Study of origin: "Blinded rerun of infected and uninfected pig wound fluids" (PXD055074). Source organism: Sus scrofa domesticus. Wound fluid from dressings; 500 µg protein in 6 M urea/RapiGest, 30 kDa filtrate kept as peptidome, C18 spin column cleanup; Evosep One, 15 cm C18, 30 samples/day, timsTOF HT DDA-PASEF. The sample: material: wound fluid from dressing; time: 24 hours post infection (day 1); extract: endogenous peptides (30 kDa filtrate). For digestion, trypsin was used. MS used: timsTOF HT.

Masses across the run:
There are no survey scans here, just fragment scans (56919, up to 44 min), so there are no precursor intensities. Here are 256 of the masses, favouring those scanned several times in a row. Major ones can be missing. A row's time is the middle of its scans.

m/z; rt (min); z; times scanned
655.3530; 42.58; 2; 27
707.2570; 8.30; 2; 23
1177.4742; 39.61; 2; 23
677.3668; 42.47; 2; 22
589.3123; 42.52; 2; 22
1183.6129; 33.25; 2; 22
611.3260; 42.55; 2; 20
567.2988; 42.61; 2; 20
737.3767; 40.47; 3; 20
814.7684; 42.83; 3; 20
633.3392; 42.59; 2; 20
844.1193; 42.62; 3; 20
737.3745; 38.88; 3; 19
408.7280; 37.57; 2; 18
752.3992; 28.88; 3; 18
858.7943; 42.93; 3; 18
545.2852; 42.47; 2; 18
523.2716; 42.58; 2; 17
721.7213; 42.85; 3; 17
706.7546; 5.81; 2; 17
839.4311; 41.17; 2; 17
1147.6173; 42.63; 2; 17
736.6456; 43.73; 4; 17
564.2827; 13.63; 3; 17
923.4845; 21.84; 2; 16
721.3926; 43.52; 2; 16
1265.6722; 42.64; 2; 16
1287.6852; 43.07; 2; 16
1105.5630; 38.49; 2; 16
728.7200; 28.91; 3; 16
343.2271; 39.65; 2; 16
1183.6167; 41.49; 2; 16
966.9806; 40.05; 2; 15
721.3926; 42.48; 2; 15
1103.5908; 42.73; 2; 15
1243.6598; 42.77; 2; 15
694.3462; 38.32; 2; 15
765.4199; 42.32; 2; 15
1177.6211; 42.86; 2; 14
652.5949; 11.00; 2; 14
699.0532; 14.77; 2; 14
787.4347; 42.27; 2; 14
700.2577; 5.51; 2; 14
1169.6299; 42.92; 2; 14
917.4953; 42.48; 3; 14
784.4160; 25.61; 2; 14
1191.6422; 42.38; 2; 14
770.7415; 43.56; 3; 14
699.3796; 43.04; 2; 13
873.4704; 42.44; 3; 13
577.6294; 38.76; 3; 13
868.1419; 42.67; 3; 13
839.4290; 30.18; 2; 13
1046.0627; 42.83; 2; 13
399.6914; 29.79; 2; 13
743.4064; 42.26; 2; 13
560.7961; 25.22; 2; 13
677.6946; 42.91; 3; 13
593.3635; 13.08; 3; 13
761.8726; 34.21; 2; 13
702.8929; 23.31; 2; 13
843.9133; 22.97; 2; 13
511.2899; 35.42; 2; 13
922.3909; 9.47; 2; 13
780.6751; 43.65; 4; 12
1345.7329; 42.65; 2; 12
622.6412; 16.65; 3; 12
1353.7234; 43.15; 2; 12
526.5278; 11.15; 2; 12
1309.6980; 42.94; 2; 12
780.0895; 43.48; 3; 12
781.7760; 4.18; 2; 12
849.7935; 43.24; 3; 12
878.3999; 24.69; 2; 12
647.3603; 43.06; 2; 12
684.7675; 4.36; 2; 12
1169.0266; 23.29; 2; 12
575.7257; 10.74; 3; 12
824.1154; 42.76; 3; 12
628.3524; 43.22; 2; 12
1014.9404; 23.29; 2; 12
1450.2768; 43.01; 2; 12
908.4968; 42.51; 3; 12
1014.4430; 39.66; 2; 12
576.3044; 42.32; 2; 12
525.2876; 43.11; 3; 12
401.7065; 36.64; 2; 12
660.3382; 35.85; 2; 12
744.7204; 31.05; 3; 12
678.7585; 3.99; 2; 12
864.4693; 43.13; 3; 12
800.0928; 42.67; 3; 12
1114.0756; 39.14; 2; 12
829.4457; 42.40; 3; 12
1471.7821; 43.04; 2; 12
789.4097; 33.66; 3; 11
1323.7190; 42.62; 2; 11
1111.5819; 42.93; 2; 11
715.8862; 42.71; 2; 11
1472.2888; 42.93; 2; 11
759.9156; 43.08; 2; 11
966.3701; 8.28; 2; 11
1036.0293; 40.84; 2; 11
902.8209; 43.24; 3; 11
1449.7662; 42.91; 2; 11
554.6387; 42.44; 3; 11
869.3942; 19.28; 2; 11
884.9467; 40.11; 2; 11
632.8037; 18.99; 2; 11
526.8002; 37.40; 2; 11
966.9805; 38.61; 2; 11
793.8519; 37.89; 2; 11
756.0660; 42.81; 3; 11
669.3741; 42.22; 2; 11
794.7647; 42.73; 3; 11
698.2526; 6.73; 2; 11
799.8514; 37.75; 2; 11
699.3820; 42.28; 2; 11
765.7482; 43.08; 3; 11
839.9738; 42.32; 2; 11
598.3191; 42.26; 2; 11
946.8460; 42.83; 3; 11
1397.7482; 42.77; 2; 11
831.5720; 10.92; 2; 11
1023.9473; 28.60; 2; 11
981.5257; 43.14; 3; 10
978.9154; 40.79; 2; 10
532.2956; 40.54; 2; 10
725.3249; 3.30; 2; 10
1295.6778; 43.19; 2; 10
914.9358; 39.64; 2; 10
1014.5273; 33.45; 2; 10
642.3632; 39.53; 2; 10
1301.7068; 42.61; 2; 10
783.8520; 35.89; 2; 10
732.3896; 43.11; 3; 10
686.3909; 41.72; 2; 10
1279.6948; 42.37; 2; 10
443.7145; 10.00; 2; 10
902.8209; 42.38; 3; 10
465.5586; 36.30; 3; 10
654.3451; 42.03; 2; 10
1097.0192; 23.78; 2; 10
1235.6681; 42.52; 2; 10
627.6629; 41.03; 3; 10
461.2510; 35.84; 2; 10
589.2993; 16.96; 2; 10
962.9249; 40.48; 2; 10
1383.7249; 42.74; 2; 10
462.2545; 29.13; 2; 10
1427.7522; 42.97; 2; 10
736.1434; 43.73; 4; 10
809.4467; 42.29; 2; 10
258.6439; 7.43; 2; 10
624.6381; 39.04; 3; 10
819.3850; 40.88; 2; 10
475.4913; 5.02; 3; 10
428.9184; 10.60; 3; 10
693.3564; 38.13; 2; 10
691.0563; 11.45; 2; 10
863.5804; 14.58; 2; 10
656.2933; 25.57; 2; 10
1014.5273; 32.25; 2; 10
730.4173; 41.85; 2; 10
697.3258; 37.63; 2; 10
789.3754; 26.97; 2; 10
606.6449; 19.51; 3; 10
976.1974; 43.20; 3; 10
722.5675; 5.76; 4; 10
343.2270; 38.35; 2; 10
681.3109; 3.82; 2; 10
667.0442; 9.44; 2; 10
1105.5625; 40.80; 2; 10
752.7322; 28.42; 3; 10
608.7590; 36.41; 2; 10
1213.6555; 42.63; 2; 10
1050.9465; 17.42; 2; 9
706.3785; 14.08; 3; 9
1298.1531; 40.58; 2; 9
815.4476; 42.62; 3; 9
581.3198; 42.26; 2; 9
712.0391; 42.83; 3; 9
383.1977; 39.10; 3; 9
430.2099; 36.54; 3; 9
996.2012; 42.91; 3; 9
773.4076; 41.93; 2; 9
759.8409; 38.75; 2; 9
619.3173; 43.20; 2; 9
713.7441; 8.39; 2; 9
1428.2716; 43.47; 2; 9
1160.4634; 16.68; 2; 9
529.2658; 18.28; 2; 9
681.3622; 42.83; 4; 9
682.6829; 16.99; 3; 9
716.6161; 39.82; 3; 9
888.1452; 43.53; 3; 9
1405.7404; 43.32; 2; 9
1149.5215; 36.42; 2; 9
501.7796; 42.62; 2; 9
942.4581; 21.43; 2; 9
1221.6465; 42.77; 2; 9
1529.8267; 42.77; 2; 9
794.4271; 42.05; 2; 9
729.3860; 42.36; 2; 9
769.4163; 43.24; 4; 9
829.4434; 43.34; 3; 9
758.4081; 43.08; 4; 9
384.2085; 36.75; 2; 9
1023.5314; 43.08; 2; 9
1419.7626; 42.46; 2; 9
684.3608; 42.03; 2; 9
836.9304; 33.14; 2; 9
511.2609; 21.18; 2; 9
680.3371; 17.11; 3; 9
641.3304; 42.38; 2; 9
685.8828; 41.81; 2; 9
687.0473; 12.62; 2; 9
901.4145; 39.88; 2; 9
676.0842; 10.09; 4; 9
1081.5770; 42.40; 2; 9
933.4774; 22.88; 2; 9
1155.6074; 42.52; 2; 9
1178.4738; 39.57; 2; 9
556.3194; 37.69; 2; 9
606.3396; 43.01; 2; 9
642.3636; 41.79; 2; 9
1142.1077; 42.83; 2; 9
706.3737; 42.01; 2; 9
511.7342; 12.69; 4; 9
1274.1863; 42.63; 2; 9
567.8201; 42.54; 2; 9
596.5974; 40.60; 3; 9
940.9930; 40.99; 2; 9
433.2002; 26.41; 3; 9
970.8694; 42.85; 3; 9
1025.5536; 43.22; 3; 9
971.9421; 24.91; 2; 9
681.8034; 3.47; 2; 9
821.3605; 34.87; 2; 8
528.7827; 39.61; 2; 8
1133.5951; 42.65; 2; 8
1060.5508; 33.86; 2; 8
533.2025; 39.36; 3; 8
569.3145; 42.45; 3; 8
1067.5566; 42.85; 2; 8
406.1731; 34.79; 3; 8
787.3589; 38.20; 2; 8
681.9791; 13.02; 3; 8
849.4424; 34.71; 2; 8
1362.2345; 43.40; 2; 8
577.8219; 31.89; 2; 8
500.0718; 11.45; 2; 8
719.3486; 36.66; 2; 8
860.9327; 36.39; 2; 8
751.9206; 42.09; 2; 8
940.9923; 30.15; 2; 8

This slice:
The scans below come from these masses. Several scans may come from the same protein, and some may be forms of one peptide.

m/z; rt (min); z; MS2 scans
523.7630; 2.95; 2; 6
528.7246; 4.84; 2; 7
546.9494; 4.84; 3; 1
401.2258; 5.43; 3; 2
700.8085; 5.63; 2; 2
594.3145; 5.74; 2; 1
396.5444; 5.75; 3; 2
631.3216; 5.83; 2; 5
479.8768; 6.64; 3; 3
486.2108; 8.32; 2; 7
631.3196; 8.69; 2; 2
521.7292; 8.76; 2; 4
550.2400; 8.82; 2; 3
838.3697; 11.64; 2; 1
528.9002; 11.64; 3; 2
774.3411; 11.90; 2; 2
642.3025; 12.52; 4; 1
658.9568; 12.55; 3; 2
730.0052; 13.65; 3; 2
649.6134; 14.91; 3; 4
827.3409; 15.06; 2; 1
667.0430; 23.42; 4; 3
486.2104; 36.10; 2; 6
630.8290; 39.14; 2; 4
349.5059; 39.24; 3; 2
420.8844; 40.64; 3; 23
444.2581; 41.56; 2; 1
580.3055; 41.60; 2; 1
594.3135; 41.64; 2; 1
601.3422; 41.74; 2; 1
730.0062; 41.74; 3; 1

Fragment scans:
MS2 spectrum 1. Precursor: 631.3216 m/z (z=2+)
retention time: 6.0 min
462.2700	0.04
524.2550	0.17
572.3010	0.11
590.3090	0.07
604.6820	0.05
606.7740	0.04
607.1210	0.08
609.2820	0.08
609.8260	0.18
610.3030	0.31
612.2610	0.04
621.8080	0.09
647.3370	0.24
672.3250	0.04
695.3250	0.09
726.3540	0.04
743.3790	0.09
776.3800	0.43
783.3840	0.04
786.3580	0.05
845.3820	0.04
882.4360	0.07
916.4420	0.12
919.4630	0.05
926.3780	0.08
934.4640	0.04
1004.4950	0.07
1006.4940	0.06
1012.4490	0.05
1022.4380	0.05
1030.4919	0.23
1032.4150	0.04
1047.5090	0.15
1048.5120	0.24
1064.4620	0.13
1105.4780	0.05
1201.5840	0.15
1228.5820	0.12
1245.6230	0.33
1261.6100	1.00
Assignments:
y10++	524.2550
y6-H2O+	572.3010
y6+	590.3090
y7+	647.3370
b6+	672.3250
y8+	776.3800
b9-NH3+	882.4360
y9-NH3+	916.4420
y10-NH3+	1030.4919
y10+	1047.5090
Candidate: TINR[Deamidated]EGGAVESK
Confidence: low
Source protein: Fibrinogen alpha chain (A0A8D0SKY3), if the peptide is right

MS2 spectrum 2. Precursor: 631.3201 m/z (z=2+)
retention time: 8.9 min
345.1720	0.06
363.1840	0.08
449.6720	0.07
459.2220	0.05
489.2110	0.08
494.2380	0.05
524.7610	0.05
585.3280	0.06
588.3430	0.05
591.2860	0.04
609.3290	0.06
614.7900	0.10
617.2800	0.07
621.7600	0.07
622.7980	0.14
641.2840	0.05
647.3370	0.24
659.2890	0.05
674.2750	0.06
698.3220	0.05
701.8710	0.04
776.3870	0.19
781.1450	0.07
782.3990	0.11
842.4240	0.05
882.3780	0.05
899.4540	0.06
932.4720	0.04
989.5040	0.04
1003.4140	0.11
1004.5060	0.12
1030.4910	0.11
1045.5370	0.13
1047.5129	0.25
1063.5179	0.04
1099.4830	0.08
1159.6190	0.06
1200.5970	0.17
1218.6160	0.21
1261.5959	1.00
Assignments:
y3-H2O+	345.1720
y3+	363.1840
p-NH3++	622.7980
y7+	647.3370
y8+	776.3870
b9+	899.4540
y9+	932.4720
y10-NH3+	1030.4910
y10+	1047.5129
Candidate: TIN[Deamidated]REGGAVESK
Confidence: low
Runners-up: TINR[Deamidated]EGGAVESK (very low)
The peaks do not settle the modification site.
Source protein: Fibrinogen alpha chain (A0A8D0SKY3), if the peptide is right

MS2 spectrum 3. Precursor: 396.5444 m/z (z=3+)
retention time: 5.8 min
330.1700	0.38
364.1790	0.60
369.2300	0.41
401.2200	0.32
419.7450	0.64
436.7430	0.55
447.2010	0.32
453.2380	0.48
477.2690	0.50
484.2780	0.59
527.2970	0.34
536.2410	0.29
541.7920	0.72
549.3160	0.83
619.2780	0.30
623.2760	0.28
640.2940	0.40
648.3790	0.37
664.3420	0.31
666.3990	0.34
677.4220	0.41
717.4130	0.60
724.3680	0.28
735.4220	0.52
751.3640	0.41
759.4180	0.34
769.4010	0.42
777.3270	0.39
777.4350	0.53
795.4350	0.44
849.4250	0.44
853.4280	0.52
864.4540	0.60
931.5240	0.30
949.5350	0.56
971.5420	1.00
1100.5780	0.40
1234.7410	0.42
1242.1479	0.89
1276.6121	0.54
Assignments:
y8++	436.7430
y9-H2O++	477.2690
b5-H2O+	536.2410
b10++	541.7920
b6-H2O+	623.2760
y7-H2O+	717.4130
y7+	735.4220
b7-H2O+	751.3640
b8-H2O+	864.4540
y9+	971.5420
y10+	1100.5780
Candidate: SEVHTSKLVTS
Confidence: high
Source protein: Fibrinogen alpha chain (A0A8D0SKY3)

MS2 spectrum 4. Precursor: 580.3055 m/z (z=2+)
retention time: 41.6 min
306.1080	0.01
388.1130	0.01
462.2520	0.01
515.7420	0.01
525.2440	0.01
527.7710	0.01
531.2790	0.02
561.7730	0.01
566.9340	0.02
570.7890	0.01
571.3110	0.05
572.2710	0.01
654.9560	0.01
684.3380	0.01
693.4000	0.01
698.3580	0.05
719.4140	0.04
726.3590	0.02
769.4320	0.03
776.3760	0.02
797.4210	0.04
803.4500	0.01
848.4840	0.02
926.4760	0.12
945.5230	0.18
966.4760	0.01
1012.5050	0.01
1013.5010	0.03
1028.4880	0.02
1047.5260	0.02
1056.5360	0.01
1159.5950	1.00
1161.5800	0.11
Assignments:
y4+	462.2520
p-H2O++	571.3110
b7+	698.3580
a8+	769.4320
y8+	776.3760
b8+	797.4210
b9+	926.4760
b10+	1013.5010
Candidate: INREGGAVESK
Confidence: high
Source protein: Fibrinogen alpha chain (A0A8D0SKY3)

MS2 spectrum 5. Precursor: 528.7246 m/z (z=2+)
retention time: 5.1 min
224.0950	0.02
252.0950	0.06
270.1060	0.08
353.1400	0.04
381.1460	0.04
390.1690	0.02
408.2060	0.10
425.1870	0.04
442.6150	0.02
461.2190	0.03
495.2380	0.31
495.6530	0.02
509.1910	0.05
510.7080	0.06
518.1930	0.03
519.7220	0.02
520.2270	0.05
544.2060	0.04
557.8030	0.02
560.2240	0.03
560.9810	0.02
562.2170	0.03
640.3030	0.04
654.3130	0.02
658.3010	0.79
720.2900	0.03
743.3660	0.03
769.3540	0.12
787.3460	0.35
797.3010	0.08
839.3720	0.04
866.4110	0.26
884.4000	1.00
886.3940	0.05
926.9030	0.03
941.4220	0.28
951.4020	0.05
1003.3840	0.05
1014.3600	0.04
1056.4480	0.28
Assignments:
b3-H2O+	252.0950
b3+	270.1060
b4-H2O+	381.1460
y4+	408.2060
y5+	495.2380
p-H2O++	519.7220
b5-H2O+	544.2060
b5+	562.2170
y6-H2O+	640.3030
y6+	658.3010
y7+	787.3460
y8+	884.4000
y9+	941.4220
p+	1056.4480
Candidate: DGPEYSSSSK
Confidence: high
Source protein: Fibrinogen alpha chain (A0A8D0SKY3)

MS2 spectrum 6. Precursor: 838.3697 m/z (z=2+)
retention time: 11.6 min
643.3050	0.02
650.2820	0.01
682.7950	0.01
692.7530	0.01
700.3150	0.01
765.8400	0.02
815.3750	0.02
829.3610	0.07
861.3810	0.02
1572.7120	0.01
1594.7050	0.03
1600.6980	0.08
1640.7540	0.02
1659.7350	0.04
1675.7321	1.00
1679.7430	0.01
Assignments:
y7+	650.2820
b14-H2O++	682.7950
y15++	700.3150
b7+	815.3750
p-H2O++	829.3610
y10+	861.3810
a16+	1572.7120
b16+	1600.6980
Candidate: EFDGKTHPGGPGSDFAG
Confidence: fairly high
Source protein: Fibrinogen alpha chain (A0A8D0SKY3)

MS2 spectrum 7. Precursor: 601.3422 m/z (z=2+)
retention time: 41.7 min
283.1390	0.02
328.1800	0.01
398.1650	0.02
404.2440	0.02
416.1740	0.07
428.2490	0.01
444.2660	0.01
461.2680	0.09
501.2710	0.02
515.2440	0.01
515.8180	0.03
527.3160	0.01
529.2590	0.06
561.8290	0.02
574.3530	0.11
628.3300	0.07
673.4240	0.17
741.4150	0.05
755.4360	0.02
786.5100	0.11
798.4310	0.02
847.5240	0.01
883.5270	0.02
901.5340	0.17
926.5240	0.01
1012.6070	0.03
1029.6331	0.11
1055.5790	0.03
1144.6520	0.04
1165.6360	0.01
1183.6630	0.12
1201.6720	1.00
Assignments:
b3-H2O+	283.1390
b4-H2O+	398.1650
y3+	404.2440
b4+	416.1740
IGKE internal	428.2490
y4+	461.2680
b5+	529.2590
y5+	574.3530
b6+	628.3300
y6+	673.4240
b7+	741.4150
y7+	786.5100
b8+	798.4310
y8-H2O+	883.5270
y8+	901.5340
b9+	926.5240
y9-NH3+	1012.6070
y9+	1029.6331
b10+	1055.5790
y10+	1144.6520
p+	1201.6720
Candidate: GDKDIVIGKEK
Confidence: high
Source protein: Fibrinogen alpha chain (A0A8D0SKY3)

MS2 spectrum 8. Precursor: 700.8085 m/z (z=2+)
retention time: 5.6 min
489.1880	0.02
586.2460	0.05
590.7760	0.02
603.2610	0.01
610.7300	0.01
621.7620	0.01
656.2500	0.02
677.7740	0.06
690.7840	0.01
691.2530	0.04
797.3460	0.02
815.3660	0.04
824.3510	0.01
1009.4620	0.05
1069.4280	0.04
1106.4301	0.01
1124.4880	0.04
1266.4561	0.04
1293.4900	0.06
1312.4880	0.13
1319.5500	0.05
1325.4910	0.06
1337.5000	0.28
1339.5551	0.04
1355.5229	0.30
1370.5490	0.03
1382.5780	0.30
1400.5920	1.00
Assignments:
y6+	489.1880
y7+	586.2460
b12++	590.7760
b7-H2O+	797.3460
b7+	815.3660
y9+	824.3510
y11+	1009.4620
y12+	1124.4880
Candidate: EFDGKTHPGGPGSD
Confidence: fairly high
Source protein: Fibrinogen alpha chain (A0A8D0SKY3)

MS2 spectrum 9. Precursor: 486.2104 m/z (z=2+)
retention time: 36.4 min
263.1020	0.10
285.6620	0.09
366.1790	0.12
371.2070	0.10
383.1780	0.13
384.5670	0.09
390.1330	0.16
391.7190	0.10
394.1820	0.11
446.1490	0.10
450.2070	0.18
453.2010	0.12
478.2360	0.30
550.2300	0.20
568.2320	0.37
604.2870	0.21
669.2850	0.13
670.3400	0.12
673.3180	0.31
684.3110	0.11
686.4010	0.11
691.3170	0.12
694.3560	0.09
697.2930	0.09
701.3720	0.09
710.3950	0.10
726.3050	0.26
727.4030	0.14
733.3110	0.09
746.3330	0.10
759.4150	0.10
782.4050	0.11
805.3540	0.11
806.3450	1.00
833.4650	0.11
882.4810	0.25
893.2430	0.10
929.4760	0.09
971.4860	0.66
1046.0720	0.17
Assignments:
y2-H2O+	263.1020
PGGPG internal	366.1790
b5+	450.2070
b7+	604.2870
b8-H2O+	673.3180
b8+	691.3170
y8+	733.3110
b9+	806.3450
Candidate: THPGGPGSDF
Confidence: high
Source protein: Fibrinogen alpha chain (A0A8D0SKY3)

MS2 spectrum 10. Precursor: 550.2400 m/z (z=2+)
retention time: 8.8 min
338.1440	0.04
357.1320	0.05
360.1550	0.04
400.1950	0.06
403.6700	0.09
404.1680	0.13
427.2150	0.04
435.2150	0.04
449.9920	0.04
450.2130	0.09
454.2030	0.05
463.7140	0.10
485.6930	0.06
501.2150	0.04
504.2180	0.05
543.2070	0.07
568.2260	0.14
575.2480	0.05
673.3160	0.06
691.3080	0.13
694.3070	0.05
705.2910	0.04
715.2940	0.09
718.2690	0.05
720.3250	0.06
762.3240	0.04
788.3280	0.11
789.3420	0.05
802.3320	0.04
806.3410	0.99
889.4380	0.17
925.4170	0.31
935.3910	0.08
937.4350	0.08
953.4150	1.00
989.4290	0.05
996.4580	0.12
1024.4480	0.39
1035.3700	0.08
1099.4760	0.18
Compared with scan 9, this peptide measures about 128.06 Da heavier. The peaks in common include scan 9's b5+, b8+ and b9+.
Assignments:
b9++	403.6700
b5+	450.2130
PGSDFA internal	575.2480
b8-H2O+	673.3160
b8+	691.3080
b9-H2O+	788.3280
b9+	806.3410
a10+	925.4170
b10-H2O+	935.3910
b10+	953.4150
a11+	996.4580
b11+	1024.4480
p+	1099.4760
Candidate: THPGGPGSDFAG
Confidence: low
Source protein: Fibrinogen alpha chain (A0A8D0SKY3), if the peptide is right

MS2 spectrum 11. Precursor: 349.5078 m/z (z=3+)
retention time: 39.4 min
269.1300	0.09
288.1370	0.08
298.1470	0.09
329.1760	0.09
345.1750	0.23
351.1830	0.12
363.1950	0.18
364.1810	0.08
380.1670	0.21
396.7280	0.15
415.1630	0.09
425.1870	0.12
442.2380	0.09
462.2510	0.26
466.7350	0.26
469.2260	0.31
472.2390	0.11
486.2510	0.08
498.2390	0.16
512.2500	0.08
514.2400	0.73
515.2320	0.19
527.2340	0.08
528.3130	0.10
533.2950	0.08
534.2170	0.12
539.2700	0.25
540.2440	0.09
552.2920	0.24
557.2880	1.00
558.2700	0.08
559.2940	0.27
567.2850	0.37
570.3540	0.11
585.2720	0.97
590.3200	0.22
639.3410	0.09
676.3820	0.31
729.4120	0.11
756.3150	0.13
Assignments:
y3-H2O+	345.1750
y4+	462.2510
y9++	466.7350
b5+	514.2400
y5+	533.2950
b6+	585.2720
y6+	590.3200
Candidate: NREGGAVESK
Confidence: low
Source protein: Fibrinogen alpha chain (A0A8D0SKY3), if the peptide is right

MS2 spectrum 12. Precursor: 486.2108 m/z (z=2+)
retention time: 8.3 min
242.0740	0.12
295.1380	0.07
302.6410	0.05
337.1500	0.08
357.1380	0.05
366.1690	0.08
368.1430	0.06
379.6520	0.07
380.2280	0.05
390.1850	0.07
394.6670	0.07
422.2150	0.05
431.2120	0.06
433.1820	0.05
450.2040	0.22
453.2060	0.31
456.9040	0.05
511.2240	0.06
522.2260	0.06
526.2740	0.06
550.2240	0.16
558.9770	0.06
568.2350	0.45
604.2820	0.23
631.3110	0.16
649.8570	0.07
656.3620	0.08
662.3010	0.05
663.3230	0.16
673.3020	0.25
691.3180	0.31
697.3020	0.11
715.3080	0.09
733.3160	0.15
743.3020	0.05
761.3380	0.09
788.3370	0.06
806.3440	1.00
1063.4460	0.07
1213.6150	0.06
Same precursor as scan 9, but 28 min earlier. Shared peaks include scan 9's b5+, b7+, b8+, b9+ and y8+.
Assignments:
b7++	302.6410
b8-H2O++	337.1500
PGSD internal	357.1380
y3+	368.1430
b9-H2O++	394.6670
a5+	422.2150
b5+	450.2040
PGGPGS internal	453.2060
y5+	522.2260
b7+	604.2820
a8+	663.3230
b8-H2O+	673.3020
b8+	691.3180
y8-H2O+	715.3080
y8+	733.3160
b9-H2O+	788.3370
b9+	806.3440
Candidate: THPGGPGSDF
Confidence: high
Source protein: Fibrinogen alpha chain (A0A8D0SKY3)

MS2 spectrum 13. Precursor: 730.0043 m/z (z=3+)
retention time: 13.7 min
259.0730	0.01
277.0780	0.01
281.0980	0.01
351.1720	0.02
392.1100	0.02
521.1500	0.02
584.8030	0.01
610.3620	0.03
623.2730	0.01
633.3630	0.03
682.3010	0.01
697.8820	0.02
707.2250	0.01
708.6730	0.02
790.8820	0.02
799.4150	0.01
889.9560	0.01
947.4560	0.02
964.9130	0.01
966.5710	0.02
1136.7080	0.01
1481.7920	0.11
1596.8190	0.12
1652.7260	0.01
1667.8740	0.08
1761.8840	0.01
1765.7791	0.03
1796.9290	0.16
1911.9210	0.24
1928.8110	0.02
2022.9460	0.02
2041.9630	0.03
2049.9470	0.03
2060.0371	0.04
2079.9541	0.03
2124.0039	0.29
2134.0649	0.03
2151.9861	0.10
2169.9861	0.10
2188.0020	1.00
Assignments:
b2-H2O+	259.0730
b3+	392.1100
b4+	521.1500
y6+	610.3620
y12++	633.3630
y13++	697.8820
b6+	707.2250
p-CH4SO+++	708.6730
y17-H2O++	889.9560
y18-H2O++	947.4560
b18++	964.9130
y9+	966.5710
y14+	1481.7920
y15+	1596.8190
y16+	1667.8740
y17+	1796.9290
y18+	1911.9210
b18+	1928.8110
y19-H2O+	2022.9460
p+	2188.0020
Candidate: M[Oxidation]EDEADSEEGLDLKGGHVIK
Confidence: high
Source protein: Fibrinogen alpha chain (A0A8D0SKY3)

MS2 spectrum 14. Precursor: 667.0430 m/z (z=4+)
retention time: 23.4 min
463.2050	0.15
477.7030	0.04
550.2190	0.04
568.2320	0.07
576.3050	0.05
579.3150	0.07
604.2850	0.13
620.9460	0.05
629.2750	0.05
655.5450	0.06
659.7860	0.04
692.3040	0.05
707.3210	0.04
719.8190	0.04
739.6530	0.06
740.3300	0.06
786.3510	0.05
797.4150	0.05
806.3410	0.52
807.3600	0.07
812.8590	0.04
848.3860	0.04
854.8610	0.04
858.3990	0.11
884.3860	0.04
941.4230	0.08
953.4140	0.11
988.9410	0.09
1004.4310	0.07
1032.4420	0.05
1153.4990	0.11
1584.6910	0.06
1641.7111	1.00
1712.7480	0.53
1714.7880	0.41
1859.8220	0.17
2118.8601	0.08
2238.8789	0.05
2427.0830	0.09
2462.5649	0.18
Relative to scan 12, this peptide measures about 1693.74 Da heavier. Shared peaks include that scan's b7+ and b9+. Shifted by that mass: scan 12's y8+ to 2427.0830 (y24+ here).
Assignments:
b7+	604.2850
b9+	806.3410
y15-NH3++	812.8590
y8+	884.3860
y9+	941.4230
b10+	953.4140
b20++	1004.4310
y11+	1153.4990
y14+	1584.6910
y15+	1641.7111
y16+	1712.7480
y17+	1859.8220
y24+	2427.0830
Candidate: THPGGPGSDFAGFFHPDGPEYSSSSK
Confidence: fairly high
Source protein: Fibrinogen alpha chain (A0A8D0SKY3)

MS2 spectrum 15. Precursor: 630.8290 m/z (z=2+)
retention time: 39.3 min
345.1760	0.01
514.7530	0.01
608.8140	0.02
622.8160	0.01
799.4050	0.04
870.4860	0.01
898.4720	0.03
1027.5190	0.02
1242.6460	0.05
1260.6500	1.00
Compared with scan 4, this peptide measures about 101.05 Da heavier. Shifted by that mass: scan 4's b7+ to 799.4050 (b8+ here), b8+ to 898.4720 (b9+ here), b9+ to 1027.5190 (b10+ here).
Assignments:
y3-H2O+	345.1760
y10-H2O++	514.7530
b8+	799.4050
b9+	898.4720
b10+	1027.5190
p+	1260.6500
Candidate: TINREGGAVESK
Confidence: fairly high
Source protein: Fibrinogen alpha chain (A0A8D0SKY3)

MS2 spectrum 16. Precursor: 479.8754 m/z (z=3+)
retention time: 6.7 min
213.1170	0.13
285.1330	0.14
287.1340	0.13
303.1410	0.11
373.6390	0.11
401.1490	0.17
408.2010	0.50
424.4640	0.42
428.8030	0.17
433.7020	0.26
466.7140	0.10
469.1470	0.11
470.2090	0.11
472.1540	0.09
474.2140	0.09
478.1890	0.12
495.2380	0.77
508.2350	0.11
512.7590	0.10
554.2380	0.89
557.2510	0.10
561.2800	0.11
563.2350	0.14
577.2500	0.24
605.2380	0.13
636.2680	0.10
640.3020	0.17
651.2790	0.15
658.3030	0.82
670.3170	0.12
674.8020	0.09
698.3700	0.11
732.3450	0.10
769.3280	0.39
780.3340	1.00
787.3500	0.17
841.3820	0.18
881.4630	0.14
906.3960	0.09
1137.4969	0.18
Relative to scan 5, this peptide measures about 381.17 Da heavier. Shared peaks include that scan's y4+, y5+, y6+ and y7+. Shifted by that mass: scan 5's b3+ to 651.2790 (b6+ here).
Assignments:
b2+	285.1330
y4+	408.2010
y8-H2O++	433.7020
p-NH3+++	474.2140
y5+	495.2380
b5+	554.2380
y11++	577.2500
y6-H2O+	640.3020
b6+	651.2790
y6+	658.3030
y7-H2O+	769.3280
b7+	780.3340
y7+	787.3500
Candidate: FHPDGPEYSSSSK
Confidence: high
Source protein: Fibrinogen alpha chain (A0A8D0SKY3)

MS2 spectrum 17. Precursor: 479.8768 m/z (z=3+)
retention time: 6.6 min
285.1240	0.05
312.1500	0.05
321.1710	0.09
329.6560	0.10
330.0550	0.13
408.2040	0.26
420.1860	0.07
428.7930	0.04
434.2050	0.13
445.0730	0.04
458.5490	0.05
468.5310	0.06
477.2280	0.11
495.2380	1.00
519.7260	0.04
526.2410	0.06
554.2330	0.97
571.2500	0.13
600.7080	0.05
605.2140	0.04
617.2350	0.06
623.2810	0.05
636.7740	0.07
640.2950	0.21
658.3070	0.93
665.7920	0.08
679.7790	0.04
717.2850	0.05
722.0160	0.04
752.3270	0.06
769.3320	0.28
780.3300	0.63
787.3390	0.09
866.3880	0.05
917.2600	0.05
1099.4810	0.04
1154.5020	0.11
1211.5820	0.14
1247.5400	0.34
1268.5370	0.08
The same precursor as scan 16 and at about the same time. The peaks in common include scan 16's b5+, b7+, y4+, y5+, y6+ and y7+.
Assignments:
y3+	321.1710
y6++	329.6560
y4+	408.2040
y5-H2O+	477.2280
y5+	495.2380
y10-H2O++	519.7260
a5+	526.2410
b5+	554.2330
y12-H2O++	636.7740
y6-H2O+	640.2950
y6+	658.3070
a7+	752.3270
y7-H2O+	769.3320
b7+	780.3300
y7+	787.3390
y8-H2O+	866.3880
Candidate: FHPDGPEYSSSSK
Confidence: high
Source protein: Fibrinogen alpha chain (A0A8D0SKY3)

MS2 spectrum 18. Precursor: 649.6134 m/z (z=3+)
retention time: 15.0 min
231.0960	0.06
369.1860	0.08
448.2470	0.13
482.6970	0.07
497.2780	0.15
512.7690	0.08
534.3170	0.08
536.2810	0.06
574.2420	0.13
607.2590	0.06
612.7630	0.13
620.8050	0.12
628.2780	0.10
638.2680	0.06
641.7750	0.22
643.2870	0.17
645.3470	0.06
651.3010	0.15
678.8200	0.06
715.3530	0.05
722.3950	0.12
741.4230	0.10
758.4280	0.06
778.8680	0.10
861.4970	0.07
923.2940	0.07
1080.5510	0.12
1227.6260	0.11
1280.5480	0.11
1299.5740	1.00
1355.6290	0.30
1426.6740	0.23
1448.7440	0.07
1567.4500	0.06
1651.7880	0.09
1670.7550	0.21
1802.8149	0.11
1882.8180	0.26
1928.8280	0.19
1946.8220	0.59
Relative to scan 13, this peptide measures about 241.17 Da lighter. Shifted by that mass, divided by the ion's charge: scan 13's y6+ to 369.1860 (y4+ here), y12++ to 512.7690 (y10++ here), y15+ to 1355.6290 (y13+ here), y16+ to 1426.6740 (y14+ here), y18+ to 1670.7550 (y16+ here).
Assignments:
y4+	369.1860
y9++	448.2470
y5+	497.2780
y10++	512.7690
y12++	620.8050
p-CH4SO+++	628.2780
b8+	923.2940
y13+	1355.6290
y14+	1426.6740
y16+	1670.7550
Candidate: M[Oxidation]EDEADSEEGLDLKGGHV
Confidence: fairly high
Source protein: Fibrinogen alpha chain (A0A8D0SKY3)

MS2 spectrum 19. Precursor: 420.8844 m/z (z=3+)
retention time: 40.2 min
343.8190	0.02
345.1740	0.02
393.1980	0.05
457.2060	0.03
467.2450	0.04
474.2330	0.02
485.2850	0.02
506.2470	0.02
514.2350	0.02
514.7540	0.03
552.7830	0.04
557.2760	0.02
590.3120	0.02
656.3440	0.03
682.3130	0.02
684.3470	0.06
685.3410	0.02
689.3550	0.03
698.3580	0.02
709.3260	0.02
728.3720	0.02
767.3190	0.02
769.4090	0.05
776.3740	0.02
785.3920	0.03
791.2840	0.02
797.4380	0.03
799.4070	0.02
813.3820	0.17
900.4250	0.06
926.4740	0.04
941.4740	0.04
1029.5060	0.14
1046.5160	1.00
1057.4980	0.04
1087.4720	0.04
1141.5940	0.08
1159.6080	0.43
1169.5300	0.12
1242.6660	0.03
Assignments:
y3-H2O+	345.1740
b4+	485.2850
y10-H2O++	514.7540
y6+	590.3120
b7+	728.3720
y8+	776.3740
b8+	799.4070
y10-NH3+	1029.5060
y10+	1046.5160
y11-H2O+	1141.5940
y11+	1159.6080
Candidate: TINREGGAVESK
Confidence: fairly high
Source protein: Fibrinogen alpha chain (A0A8D0SKY3)

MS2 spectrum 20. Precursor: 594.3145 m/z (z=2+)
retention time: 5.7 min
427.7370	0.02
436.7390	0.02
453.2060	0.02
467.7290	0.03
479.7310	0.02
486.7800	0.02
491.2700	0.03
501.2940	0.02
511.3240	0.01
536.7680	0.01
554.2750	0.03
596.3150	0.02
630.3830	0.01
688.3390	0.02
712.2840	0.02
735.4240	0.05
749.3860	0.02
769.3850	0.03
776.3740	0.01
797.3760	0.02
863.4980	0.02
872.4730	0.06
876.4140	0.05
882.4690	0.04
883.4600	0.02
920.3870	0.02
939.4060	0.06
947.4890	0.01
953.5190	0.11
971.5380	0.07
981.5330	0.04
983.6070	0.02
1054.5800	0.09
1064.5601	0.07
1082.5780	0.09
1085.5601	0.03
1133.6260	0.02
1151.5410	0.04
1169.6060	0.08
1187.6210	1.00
The same neutral mass as scan 3, in a different charge state and at about the same time. The peaks in common include scan 3's y7+, y8++ and y9+.
Assignments:
y8-H2O++	427.7370
y8++	436.7390
b4+	453.2060
b9++	491.2700
y7+	735.4240
b7+	769.3850
y8+	872.4730
b8+	882.4690
y9+	971.5380
b9+	981.5330
a10+	1054.5800
b10-H2O+	1064.5601
b10+	1082.5780
p+	1187.6210
Candidate: SEVHTSKLVTS
Confidence: high
Source protein: Fibrinogen alpha chain (A0A8D0SKY3)

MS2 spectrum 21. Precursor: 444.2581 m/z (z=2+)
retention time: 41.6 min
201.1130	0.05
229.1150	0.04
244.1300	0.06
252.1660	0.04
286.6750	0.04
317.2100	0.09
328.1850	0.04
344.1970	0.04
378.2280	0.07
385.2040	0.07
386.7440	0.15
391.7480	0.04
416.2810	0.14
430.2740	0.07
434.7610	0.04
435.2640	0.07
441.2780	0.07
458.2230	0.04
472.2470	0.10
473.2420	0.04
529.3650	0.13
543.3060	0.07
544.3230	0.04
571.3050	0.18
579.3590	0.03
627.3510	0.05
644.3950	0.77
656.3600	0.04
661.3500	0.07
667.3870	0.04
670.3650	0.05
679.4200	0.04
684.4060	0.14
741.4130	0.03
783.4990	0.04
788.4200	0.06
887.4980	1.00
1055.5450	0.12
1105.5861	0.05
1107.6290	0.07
Assignments:
DI internal	229.1150
b2+	244.1300
DIV internal	328.1850
y7++	386.7440
y4+	416.2810
p-H2O++	435.2640
b4+	472.2470
y5+	529.3650
b5+	571.3050
y6+	644.3950
b6+	684.4060
b7+	741.4130
Candidate: DKDIVIGK
Confidence: high
Source protein: Fibrinogen alpha chain (A0A8D0SKY3)

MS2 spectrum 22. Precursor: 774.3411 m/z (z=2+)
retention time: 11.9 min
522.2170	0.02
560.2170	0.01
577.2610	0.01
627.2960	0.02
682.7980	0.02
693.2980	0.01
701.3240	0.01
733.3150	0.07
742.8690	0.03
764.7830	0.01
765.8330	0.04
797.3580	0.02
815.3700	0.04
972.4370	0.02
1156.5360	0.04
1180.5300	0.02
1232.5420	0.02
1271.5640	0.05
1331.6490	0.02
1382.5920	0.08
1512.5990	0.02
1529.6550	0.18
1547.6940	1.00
Relative to scan 6, this peptide measures about 128.06 Da lighter. Shared peaks include scan 6's b7+. Moved by the same mass: scan 6's y7+ to 522.2170 (y5+ here), y10+ to 733.3150 (y8+ here).
Assignments:
y5+	522.2170
b5+	577.2610
b14-H2O++	682.7980
y8+	733.3150
p-NH3++	765.8330
b7-H2O+	797.3580
b7+	815.3700
y12+	1156.5360
b12+	1180.5300
y13+	1271.5640
b14+	1382.5920
Candidate: EFDGKTHPGGPGSDF
Confidence: high
Source protein: Fibrinogen alpha chain (A0A8D0SKY3)

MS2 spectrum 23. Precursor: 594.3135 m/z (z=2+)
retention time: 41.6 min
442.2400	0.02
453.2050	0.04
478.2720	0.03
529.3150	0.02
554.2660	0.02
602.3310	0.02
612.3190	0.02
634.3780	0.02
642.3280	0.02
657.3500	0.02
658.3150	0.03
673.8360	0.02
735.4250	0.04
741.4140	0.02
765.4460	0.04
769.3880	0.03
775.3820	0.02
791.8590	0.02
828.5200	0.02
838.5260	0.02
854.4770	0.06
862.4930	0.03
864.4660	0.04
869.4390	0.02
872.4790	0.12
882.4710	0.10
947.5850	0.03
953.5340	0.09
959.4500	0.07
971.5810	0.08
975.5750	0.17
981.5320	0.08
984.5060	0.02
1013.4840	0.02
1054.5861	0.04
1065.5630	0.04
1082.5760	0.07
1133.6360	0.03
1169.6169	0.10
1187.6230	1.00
The same precursor as scan 20, but 36 min later. The peaks in common include scan 20's b4+, b7+, b8+, b9+, b10+, y7+ and y8+.
Assignments:
b4+	453.2050
b5+	554.2660
y6+	634.3780
y7+	735.4250
b7+	769.3880
y8-H2O+	854.4770
b8-H2O+	864.4660
y8+	872.4790
b8+	882.4710
y9-H2O+	953.5340
b9+	981.5320
a10+	1054.5861
b10-NH3+	1065.5630
b10+	1082.5760
p+	1187.6230
Candidate: SEVHTSKLVTS
Confidence: high
Source protein: Fibrinogen alpha chain (A0A8D0SKY3)

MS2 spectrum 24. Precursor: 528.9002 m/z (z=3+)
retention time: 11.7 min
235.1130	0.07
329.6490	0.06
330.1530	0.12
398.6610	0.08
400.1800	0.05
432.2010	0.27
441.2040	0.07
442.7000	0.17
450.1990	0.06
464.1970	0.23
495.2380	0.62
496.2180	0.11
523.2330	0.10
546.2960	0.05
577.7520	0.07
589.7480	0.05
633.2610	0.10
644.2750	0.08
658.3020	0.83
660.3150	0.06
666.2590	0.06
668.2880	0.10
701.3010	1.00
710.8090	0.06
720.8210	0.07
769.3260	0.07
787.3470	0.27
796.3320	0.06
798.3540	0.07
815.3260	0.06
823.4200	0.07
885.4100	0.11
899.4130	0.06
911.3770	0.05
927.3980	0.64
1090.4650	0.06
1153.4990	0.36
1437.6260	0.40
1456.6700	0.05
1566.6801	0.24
Compared with scan 17, the neutral mass is about 147.07 Da heavier. Shared peaks include scan 17's y5+, y6+ and y7+. Moved by the same mass: scan 17's b5+ to 701.3010 (b6+ here), b7+ to 927.3980 (b8+ here).
Assignments:
b3+	432.2010
y8++	442.7000
b8++	464.1970
y5+	495.2380
p-NH3+++	523.2330
b5+	644.2750
y6+	658.3020
b6+	701.3010
y13-NH3++	710.8090
y7-H2O+	769.3260
y7+	787.3470
b7+	798.3540
b8+	927.3980
b9+	1090.4650
y11+	1153.4990
y13+	1437.6260
Candidate: FFHPDGPEYSSSSK
Confidence: high
Source protein: Fibrinogen alpha chain (A0A8D0SKY3)

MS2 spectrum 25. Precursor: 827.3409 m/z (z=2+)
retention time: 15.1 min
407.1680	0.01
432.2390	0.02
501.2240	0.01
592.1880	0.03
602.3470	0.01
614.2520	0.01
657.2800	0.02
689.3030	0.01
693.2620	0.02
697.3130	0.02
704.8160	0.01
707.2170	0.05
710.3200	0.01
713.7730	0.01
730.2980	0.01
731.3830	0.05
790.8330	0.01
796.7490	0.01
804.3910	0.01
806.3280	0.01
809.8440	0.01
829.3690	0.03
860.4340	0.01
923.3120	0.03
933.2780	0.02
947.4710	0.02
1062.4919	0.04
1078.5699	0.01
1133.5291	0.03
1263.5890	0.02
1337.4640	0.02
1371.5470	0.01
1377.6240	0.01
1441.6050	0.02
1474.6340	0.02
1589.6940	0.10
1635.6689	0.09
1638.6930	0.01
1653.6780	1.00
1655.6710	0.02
Against scan 13, the neutral mass is about 534.32 Da lighter. Recurring here: scan 13's b6+. Moved by the same mass: that scan's y9+ to 432.2390 (y4+ here), y14+ to 947.4710 (y9+ here), y15+ to 1062.4919 (y10+ here), y16+ to 1133.5291 (y11+ here).
Assignments:
y4+	432.2390
b5+	592.1880
y6+	602.3470
y13++	689.3030
b6+	707.2170
y7+	731.3830
y8+	860.4340
y9+	947.4710
y10+	1062.4919
y11+	1133.5291
b12+	1337.4640
p+	1653.6780
Candidate: M[Oxidation]EDEADSEEGLDLKG
Confidence: high
Source protein: Fibrinogen alpha chain (A0A8D0SKY3)

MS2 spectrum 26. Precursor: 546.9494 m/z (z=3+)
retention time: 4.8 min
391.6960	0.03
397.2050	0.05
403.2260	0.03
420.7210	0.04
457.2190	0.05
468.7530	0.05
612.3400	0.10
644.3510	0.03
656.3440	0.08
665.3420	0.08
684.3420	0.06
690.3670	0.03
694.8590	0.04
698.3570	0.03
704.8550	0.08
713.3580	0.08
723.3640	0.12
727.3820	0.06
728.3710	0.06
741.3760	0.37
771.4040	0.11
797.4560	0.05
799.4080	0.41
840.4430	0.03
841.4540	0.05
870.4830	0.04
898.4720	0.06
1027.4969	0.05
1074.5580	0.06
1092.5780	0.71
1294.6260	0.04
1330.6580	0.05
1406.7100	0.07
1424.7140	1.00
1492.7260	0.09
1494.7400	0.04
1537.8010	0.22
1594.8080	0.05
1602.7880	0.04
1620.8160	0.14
Relative to scan 15, this peptide measures about 378.18 Da heavier. Recurring here: that scan's b8+, b9+ and b10+.
Assignments:
b8-NH3++	391.6960
y3+	397.2050
y7++	420.7210
y5+	612.3400
b13-H2O++	656.3440
b13++	665.3420
y6-H2O+	723.3640
b7+	728.3710
y6+	741.3760
a8+	771.4040
b8+	799.4080
y7+	840.4430
a9+	870.4830
b9+	898.4720
b10+	1027.4969
y13-H2O+	1406.7100
y13+	1424.7140
b14+	1492.7260
y14+	1537.8010
Candidate: TINREGGAVESKSYK
Confidence: high
Source protein: Fibrinogen alpha chain (A0A8D0SKY3)

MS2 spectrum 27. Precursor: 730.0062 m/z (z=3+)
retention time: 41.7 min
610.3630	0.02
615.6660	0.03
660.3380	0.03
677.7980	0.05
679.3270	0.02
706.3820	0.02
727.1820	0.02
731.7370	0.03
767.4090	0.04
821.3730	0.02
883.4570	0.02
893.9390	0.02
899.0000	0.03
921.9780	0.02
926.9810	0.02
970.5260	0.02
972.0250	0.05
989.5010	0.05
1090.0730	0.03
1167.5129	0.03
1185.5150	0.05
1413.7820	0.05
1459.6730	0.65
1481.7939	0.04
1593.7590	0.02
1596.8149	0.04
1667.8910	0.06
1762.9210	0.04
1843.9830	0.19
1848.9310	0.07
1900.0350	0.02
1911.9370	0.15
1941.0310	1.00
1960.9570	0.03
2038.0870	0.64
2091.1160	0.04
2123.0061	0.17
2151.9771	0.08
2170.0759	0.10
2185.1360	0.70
The same precursor as scan 13, but 28 min later. The peaks in common include scan 13's y6+, y14+, y15+, y16+ and y18+.
Assignments:
y6+	610.3630
y14+	1481.7939
y15+	1596.8149
y16+	1667.8910
y18+	1911.9370
Candidate: M[Oxidation]EDEADSEEGLDLKGGHVIK
Confidence: fairly high
Source protein: Fibrinogen alpha chain (A0A8D0SKY3)

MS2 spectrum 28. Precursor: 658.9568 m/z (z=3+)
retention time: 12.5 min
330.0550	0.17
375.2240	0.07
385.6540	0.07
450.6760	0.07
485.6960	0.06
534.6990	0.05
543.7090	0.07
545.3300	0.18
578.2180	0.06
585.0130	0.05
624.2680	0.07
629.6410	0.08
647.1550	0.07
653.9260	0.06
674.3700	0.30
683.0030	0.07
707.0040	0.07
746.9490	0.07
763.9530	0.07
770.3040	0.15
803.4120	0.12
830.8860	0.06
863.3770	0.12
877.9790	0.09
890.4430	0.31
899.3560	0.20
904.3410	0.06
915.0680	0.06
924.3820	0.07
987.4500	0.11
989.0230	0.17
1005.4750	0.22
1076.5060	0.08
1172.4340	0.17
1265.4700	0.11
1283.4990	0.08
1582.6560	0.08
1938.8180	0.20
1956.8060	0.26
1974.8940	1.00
Assignments:
y3+	375.2240
b6++	385.6540
b8++	485.6960
b9-NH3++	534.6990
y5+	545.3300
b10-NH3++	578.2180
y6+	674.3700
b6+	770.3040
y7+	803.4120
y8+	890.4430
b7+	899.3560
y9-H2O+	987.4500
y9+	1005.4750
y10+	1076.5060
b10+	1172.4340
Candidate: SYKM[Oxidation]EDEADSEEGLDLK
Confidence: high
Source protein: Fibrinogen alpha chain (A0A8D0SKY3)

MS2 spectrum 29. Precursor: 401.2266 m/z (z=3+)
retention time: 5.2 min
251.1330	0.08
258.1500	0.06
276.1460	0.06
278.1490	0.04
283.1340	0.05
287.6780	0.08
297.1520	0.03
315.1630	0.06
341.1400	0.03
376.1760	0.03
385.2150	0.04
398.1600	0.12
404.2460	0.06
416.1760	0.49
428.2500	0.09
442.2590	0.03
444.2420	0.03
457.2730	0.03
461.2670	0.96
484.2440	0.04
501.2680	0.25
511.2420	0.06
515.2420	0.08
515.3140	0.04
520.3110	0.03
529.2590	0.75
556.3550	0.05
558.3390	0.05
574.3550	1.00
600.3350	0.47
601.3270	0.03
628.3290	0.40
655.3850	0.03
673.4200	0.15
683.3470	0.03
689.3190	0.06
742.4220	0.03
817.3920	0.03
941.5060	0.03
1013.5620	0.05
The same neutral mass as scan 7, in a different charge state, but 37 min earlier. The peaks in common include that scan's b4+, b5+, b6+, y3+, y4+, y5+ and y6+.
Assignments:
y2-H2O+	258.1500
b3-H2O+	283.1340
y5++	287.6780
GKE-H2O internal	297.1520
GKE internal	315.1630
b4-H2O+	398.1600
y3+	404.2460
b4+	416.1760
IGKE internal	428.2500
y8-H2O++	442.2590
y4-NH3+	444.2420
y4+	461.2670
b5-H2O+	511.2420
y9++	515.3140
b5+	529.2590
y5-H2O+	556.3550
y5+	574.3550
a6+	600.3350
b6+	628.3290
y6+	673.4200
Candidate: GDKDIVIGKEK
Confidence: high
Source protein: Fibrinogen alpha chain (A0A8D0SKY3)

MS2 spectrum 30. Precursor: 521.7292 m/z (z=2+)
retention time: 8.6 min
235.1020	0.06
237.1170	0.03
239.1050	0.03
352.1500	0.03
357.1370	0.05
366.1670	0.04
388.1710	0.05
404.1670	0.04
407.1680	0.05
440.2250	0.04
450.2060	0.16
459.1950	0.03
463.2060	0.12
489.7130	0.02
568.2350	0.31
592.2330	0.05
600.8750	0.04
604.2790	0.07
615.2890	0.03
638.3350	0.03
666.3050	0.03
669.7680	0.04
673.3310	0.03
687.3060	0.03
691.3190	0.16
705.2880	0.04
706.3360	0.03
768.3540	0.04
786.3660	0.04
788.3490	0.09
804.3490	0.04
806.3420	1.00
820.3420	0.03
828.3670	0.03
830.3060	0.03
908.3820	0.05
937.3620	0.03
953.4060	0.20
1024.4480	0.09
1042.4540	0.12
Against scan 12, this peptide measures about 71.04 Da heavier. The peaks in common include that scan's b5+, b7+, b8+ and b9+. Shifted by that mass: scan 12's y8+ to 804.3490 (y9+ here).
Assignments:
y3+	352.1500
PGSD internal	357.1370
b5+	450.2060
b7+	604.2790
b8+	691.3190
y9+	804.3490
b9+	806.3420
b10+	953.4060
p+	1042.4540
Candidate: THPGGPGSDFA
Confidence: high
Source protein: Fibrinogen alpha chain (A0A8D0SKY3)

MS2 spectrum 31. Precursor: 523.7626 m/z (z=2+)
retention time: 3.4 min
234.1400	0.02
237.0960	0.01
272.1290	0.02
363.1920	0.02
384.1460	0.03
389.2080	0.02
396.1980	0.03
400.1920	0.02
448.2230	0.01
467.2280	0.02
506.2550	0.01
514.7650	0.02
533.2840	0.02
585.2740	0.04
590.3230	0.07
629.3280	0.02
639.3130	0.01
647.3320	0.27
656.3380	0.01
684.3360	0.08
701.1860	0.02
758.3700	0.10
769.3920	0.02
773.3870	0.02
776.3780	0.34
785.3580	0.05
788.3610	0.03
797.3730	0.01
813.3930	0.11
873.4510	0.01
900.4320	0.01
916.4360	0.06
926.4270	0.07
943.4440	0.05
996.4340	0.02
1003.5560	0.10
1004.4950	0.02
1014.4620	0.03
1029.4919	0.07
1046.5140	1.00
Relative to scan 4, the neutral mass is about 113.09 Da lighter. Recurring here: scan 4's y8+. Shifted by that mass: that scan's b7+ to 585.2740 (b6+ here), b8+ to 684.3360 (b7+ here), b9+ to 813.3930 (b8+ here), b10+ to 900.4320 (b9+ here).
Assignments:
y3+	363.1920
b3+	400.1920
p-H2O++	514.7650
y5+	533.2840
b6+	585.2740
y6+	590.3230
y7-H2O+	629.3280
y7+	647.3320
b7+	684.3360
y8-H2O+	758.3700
y8+	776.3780
b8+	813.3930
b9+	900.4320
Candidate: NREGGAVESK
Confidence: high
Source protein: Fibrinogen alpha chain (A0A8D0SKY3)

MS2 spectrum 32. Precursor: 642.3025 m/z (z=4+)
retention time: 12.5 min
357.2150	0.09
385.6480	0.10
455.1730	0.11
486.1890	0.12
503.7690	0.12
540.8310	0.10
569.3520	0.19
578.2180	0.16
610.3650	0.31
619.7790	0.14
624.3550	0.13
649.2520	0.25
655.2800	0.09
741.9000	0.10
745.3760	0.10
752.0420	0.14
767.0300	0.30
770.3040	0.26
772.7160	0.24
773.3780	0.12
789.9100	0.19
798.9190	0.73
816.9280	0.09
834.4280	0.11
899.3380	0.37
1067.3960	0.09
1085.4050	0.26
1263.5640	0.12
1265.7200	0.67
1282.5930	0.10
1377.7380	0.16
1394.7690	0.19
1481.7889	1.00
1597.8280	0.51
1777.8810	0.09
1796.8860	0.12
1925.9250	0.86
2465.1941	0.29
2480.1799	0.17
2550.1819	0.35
Compared with scan 13, the neutral mass is about 378.19 Da heavier. Recurring here: that scan's y6+ and y14+. Moved by the same mass: scan 13's b3+ to 770.3040 (b6+ here), b4+ to 899.3380 (b7+ here), b6+ to 1085.4050 (b9+ here).
Assignments:
DLK internal	357.2150
b6++	385.6480
b10-NH3++	578.2180
y6+	610.3650
y12-H2O++	624.3550
b5+	655.2800
b6+	770.3040
y21+++	772.7160
y15-H2O++	789.9100
y15++	798.9190
y16++	834.4280
b7+	899.3380
b9-H2O+	1067.3960
b9+	1085.4050
y12+	1265.7200
y13-NH3+	1377.7380
y13+	1394.7690
y14+	1481.7889
y17+	1796.8860
Candidate: SYKM[Oxidation]EDEADSEEGLDLKGGHVIK
Confidence: fairly high
Source protein: Fibrinogen alpha chain (A0A8D0SKY3)

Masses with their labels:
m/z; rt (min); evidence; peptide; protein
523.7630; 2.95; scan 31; NREGGAVESK; Fibrinogen alpha chain (A0A8D0SKY3)
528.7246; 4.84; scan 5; DGPEYSSSSK; Fibrinogen alpha chain (A0A8D0SKY3)
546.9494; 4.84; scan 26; TINREGGAVESKSYK; Fibrinogen alpha chain (A0A8D0SKY3)
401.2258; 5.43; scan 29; GDKDIVIGKEK; Fibrinogen alpha chain (A0A8D0SKY3)
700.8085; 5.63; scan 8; EFDGKTHPGGPGSD; Fibrinogen alpha chain (A0A8D0SKY3)
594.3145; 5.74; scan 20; SEVHTSKLVTS; Fibrinogen alpha chain (A0A8D0SKY3)
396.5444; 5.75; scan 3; SEVHTSKLVTS; Fibrinogen alpha chain (A0A8D0SKY3)
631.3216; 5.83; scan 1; TINR[Deamidated]EGGAVESK (uncertain); Fibrinogen alpha chain (A0A8D0SKY3), if the peptide is right
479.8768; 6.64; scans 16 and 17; FHPDGPEYSSSSK; Fibrinogen alpha chain (A0A8D0SKY3)
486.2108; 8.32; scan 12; THPGGPGSDF; Fibrinogen alpha chain (A0A8D0SKY3)
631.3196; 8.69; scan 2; TIN[Deamidated]REGGAVESK (only a guess); Fibrinogen alpha chain (A0A8D0SKY3), if the peptide is right
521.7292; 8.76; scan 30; THPGGPGSDFA; Fibrinogen alpha chain (A0A8D0SKY3)
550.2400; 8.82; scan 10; THPGGPGSDFAG (uncertain); Fibrinogen alpha chain (A0A8D0SKY3), if the peptide is right
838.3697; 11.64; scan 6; EFDGKTHPGGPGSDFAG; Fibrinogen alpha chain (A0A8D0SKY3)
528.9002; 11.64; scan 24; FFHPDGPEYSSSSK; Fibrinogen alpha chain (A0A8D0SKY3)
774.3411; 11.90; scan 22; EFDGKTHPGGPGSDF; Fibrinogen alpha chain (A0A8D0SKY3)
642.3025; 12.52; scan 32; SYKM[Oxidation]EDEADSEEGLDLKGGHVIK; Fibrinogen alpha chain (A0A8D0SKY3)
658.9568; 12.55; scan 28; SYKM[Oxidation]EDEADSEEGLDLK; Fibrinogen alpha chain (A0A8D0SKY3)
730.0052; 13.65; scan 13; M[Oxidation]EDEADSEEGLDLKGGHVIK; Fibrinogen alpha chain (A0A8D0SKY3)
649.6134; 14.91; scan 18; M[Oxidation]EDEADSEEGLDLKGGHV; Fibrinogen alpha chain (A0A8D0SKY3)
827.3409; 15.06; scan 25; M[Oxidation]EDEADSEEGLDLKG; Fibrinogen alpha chain (A0A8D0SKY3)
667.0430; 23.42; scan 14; THPGGPGSDFAGFFHPDGPEYSSSSK; Fibrinogen alpha chain (A0A8D0SKY3)
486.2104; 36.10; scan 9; THPGGPGSDF; Fibrinogen alpha chain (A0A8D0SKY3)
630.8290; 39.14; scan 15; TINREGGAVESK; Fibrinogen alpha chain (A0A8D0SKY3)
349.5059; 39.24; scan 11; NREGGAVESK (only a guess); Fibrinogen alpha chain (A0A8D0SKY3), if the peptide is right
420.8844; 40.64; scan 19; TINREGGAVESK; Fibrinogen alpha chain (A0A8D0SKY3)
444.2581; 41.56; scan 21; DKDIVIGK; Fibrinogen alpha chain (A0A8D0SKY3)
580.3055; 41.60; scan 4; INREGGAVESK; Fibrinogen alpha chain (A0A8D0SKY3)
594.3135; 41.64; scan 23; SEVHTSKLVTS; Fibrinogen alpha chain (A0A8D0SKY3)
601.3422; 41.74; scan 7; GDKDIVIGKEK; Fibrinogen alpha chain (A0A8D0SKY3)
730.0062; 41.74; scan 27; M[Oxidation]EDEADSEEGLDLKGGHVIK; Fibrinogen alpha chain (A0A8D0SKY3)

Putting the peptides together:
- Scans 3, 4, 5, 6, 7, 8, 9, 12, 13, 14, 15, 16, 17, 18, 19, 20, 21, 22, 23, 24, 25, 26, 27, 28, 29, 30, 31 and 32: 21 peptides of Fibrinogen alpha chain (A0A8D0SKY3). These scans cover residues 447-457, 459-469, 557-587 and 599-633 of its 879 residues. Scans 1, 2, 10 and 11 may belong here too.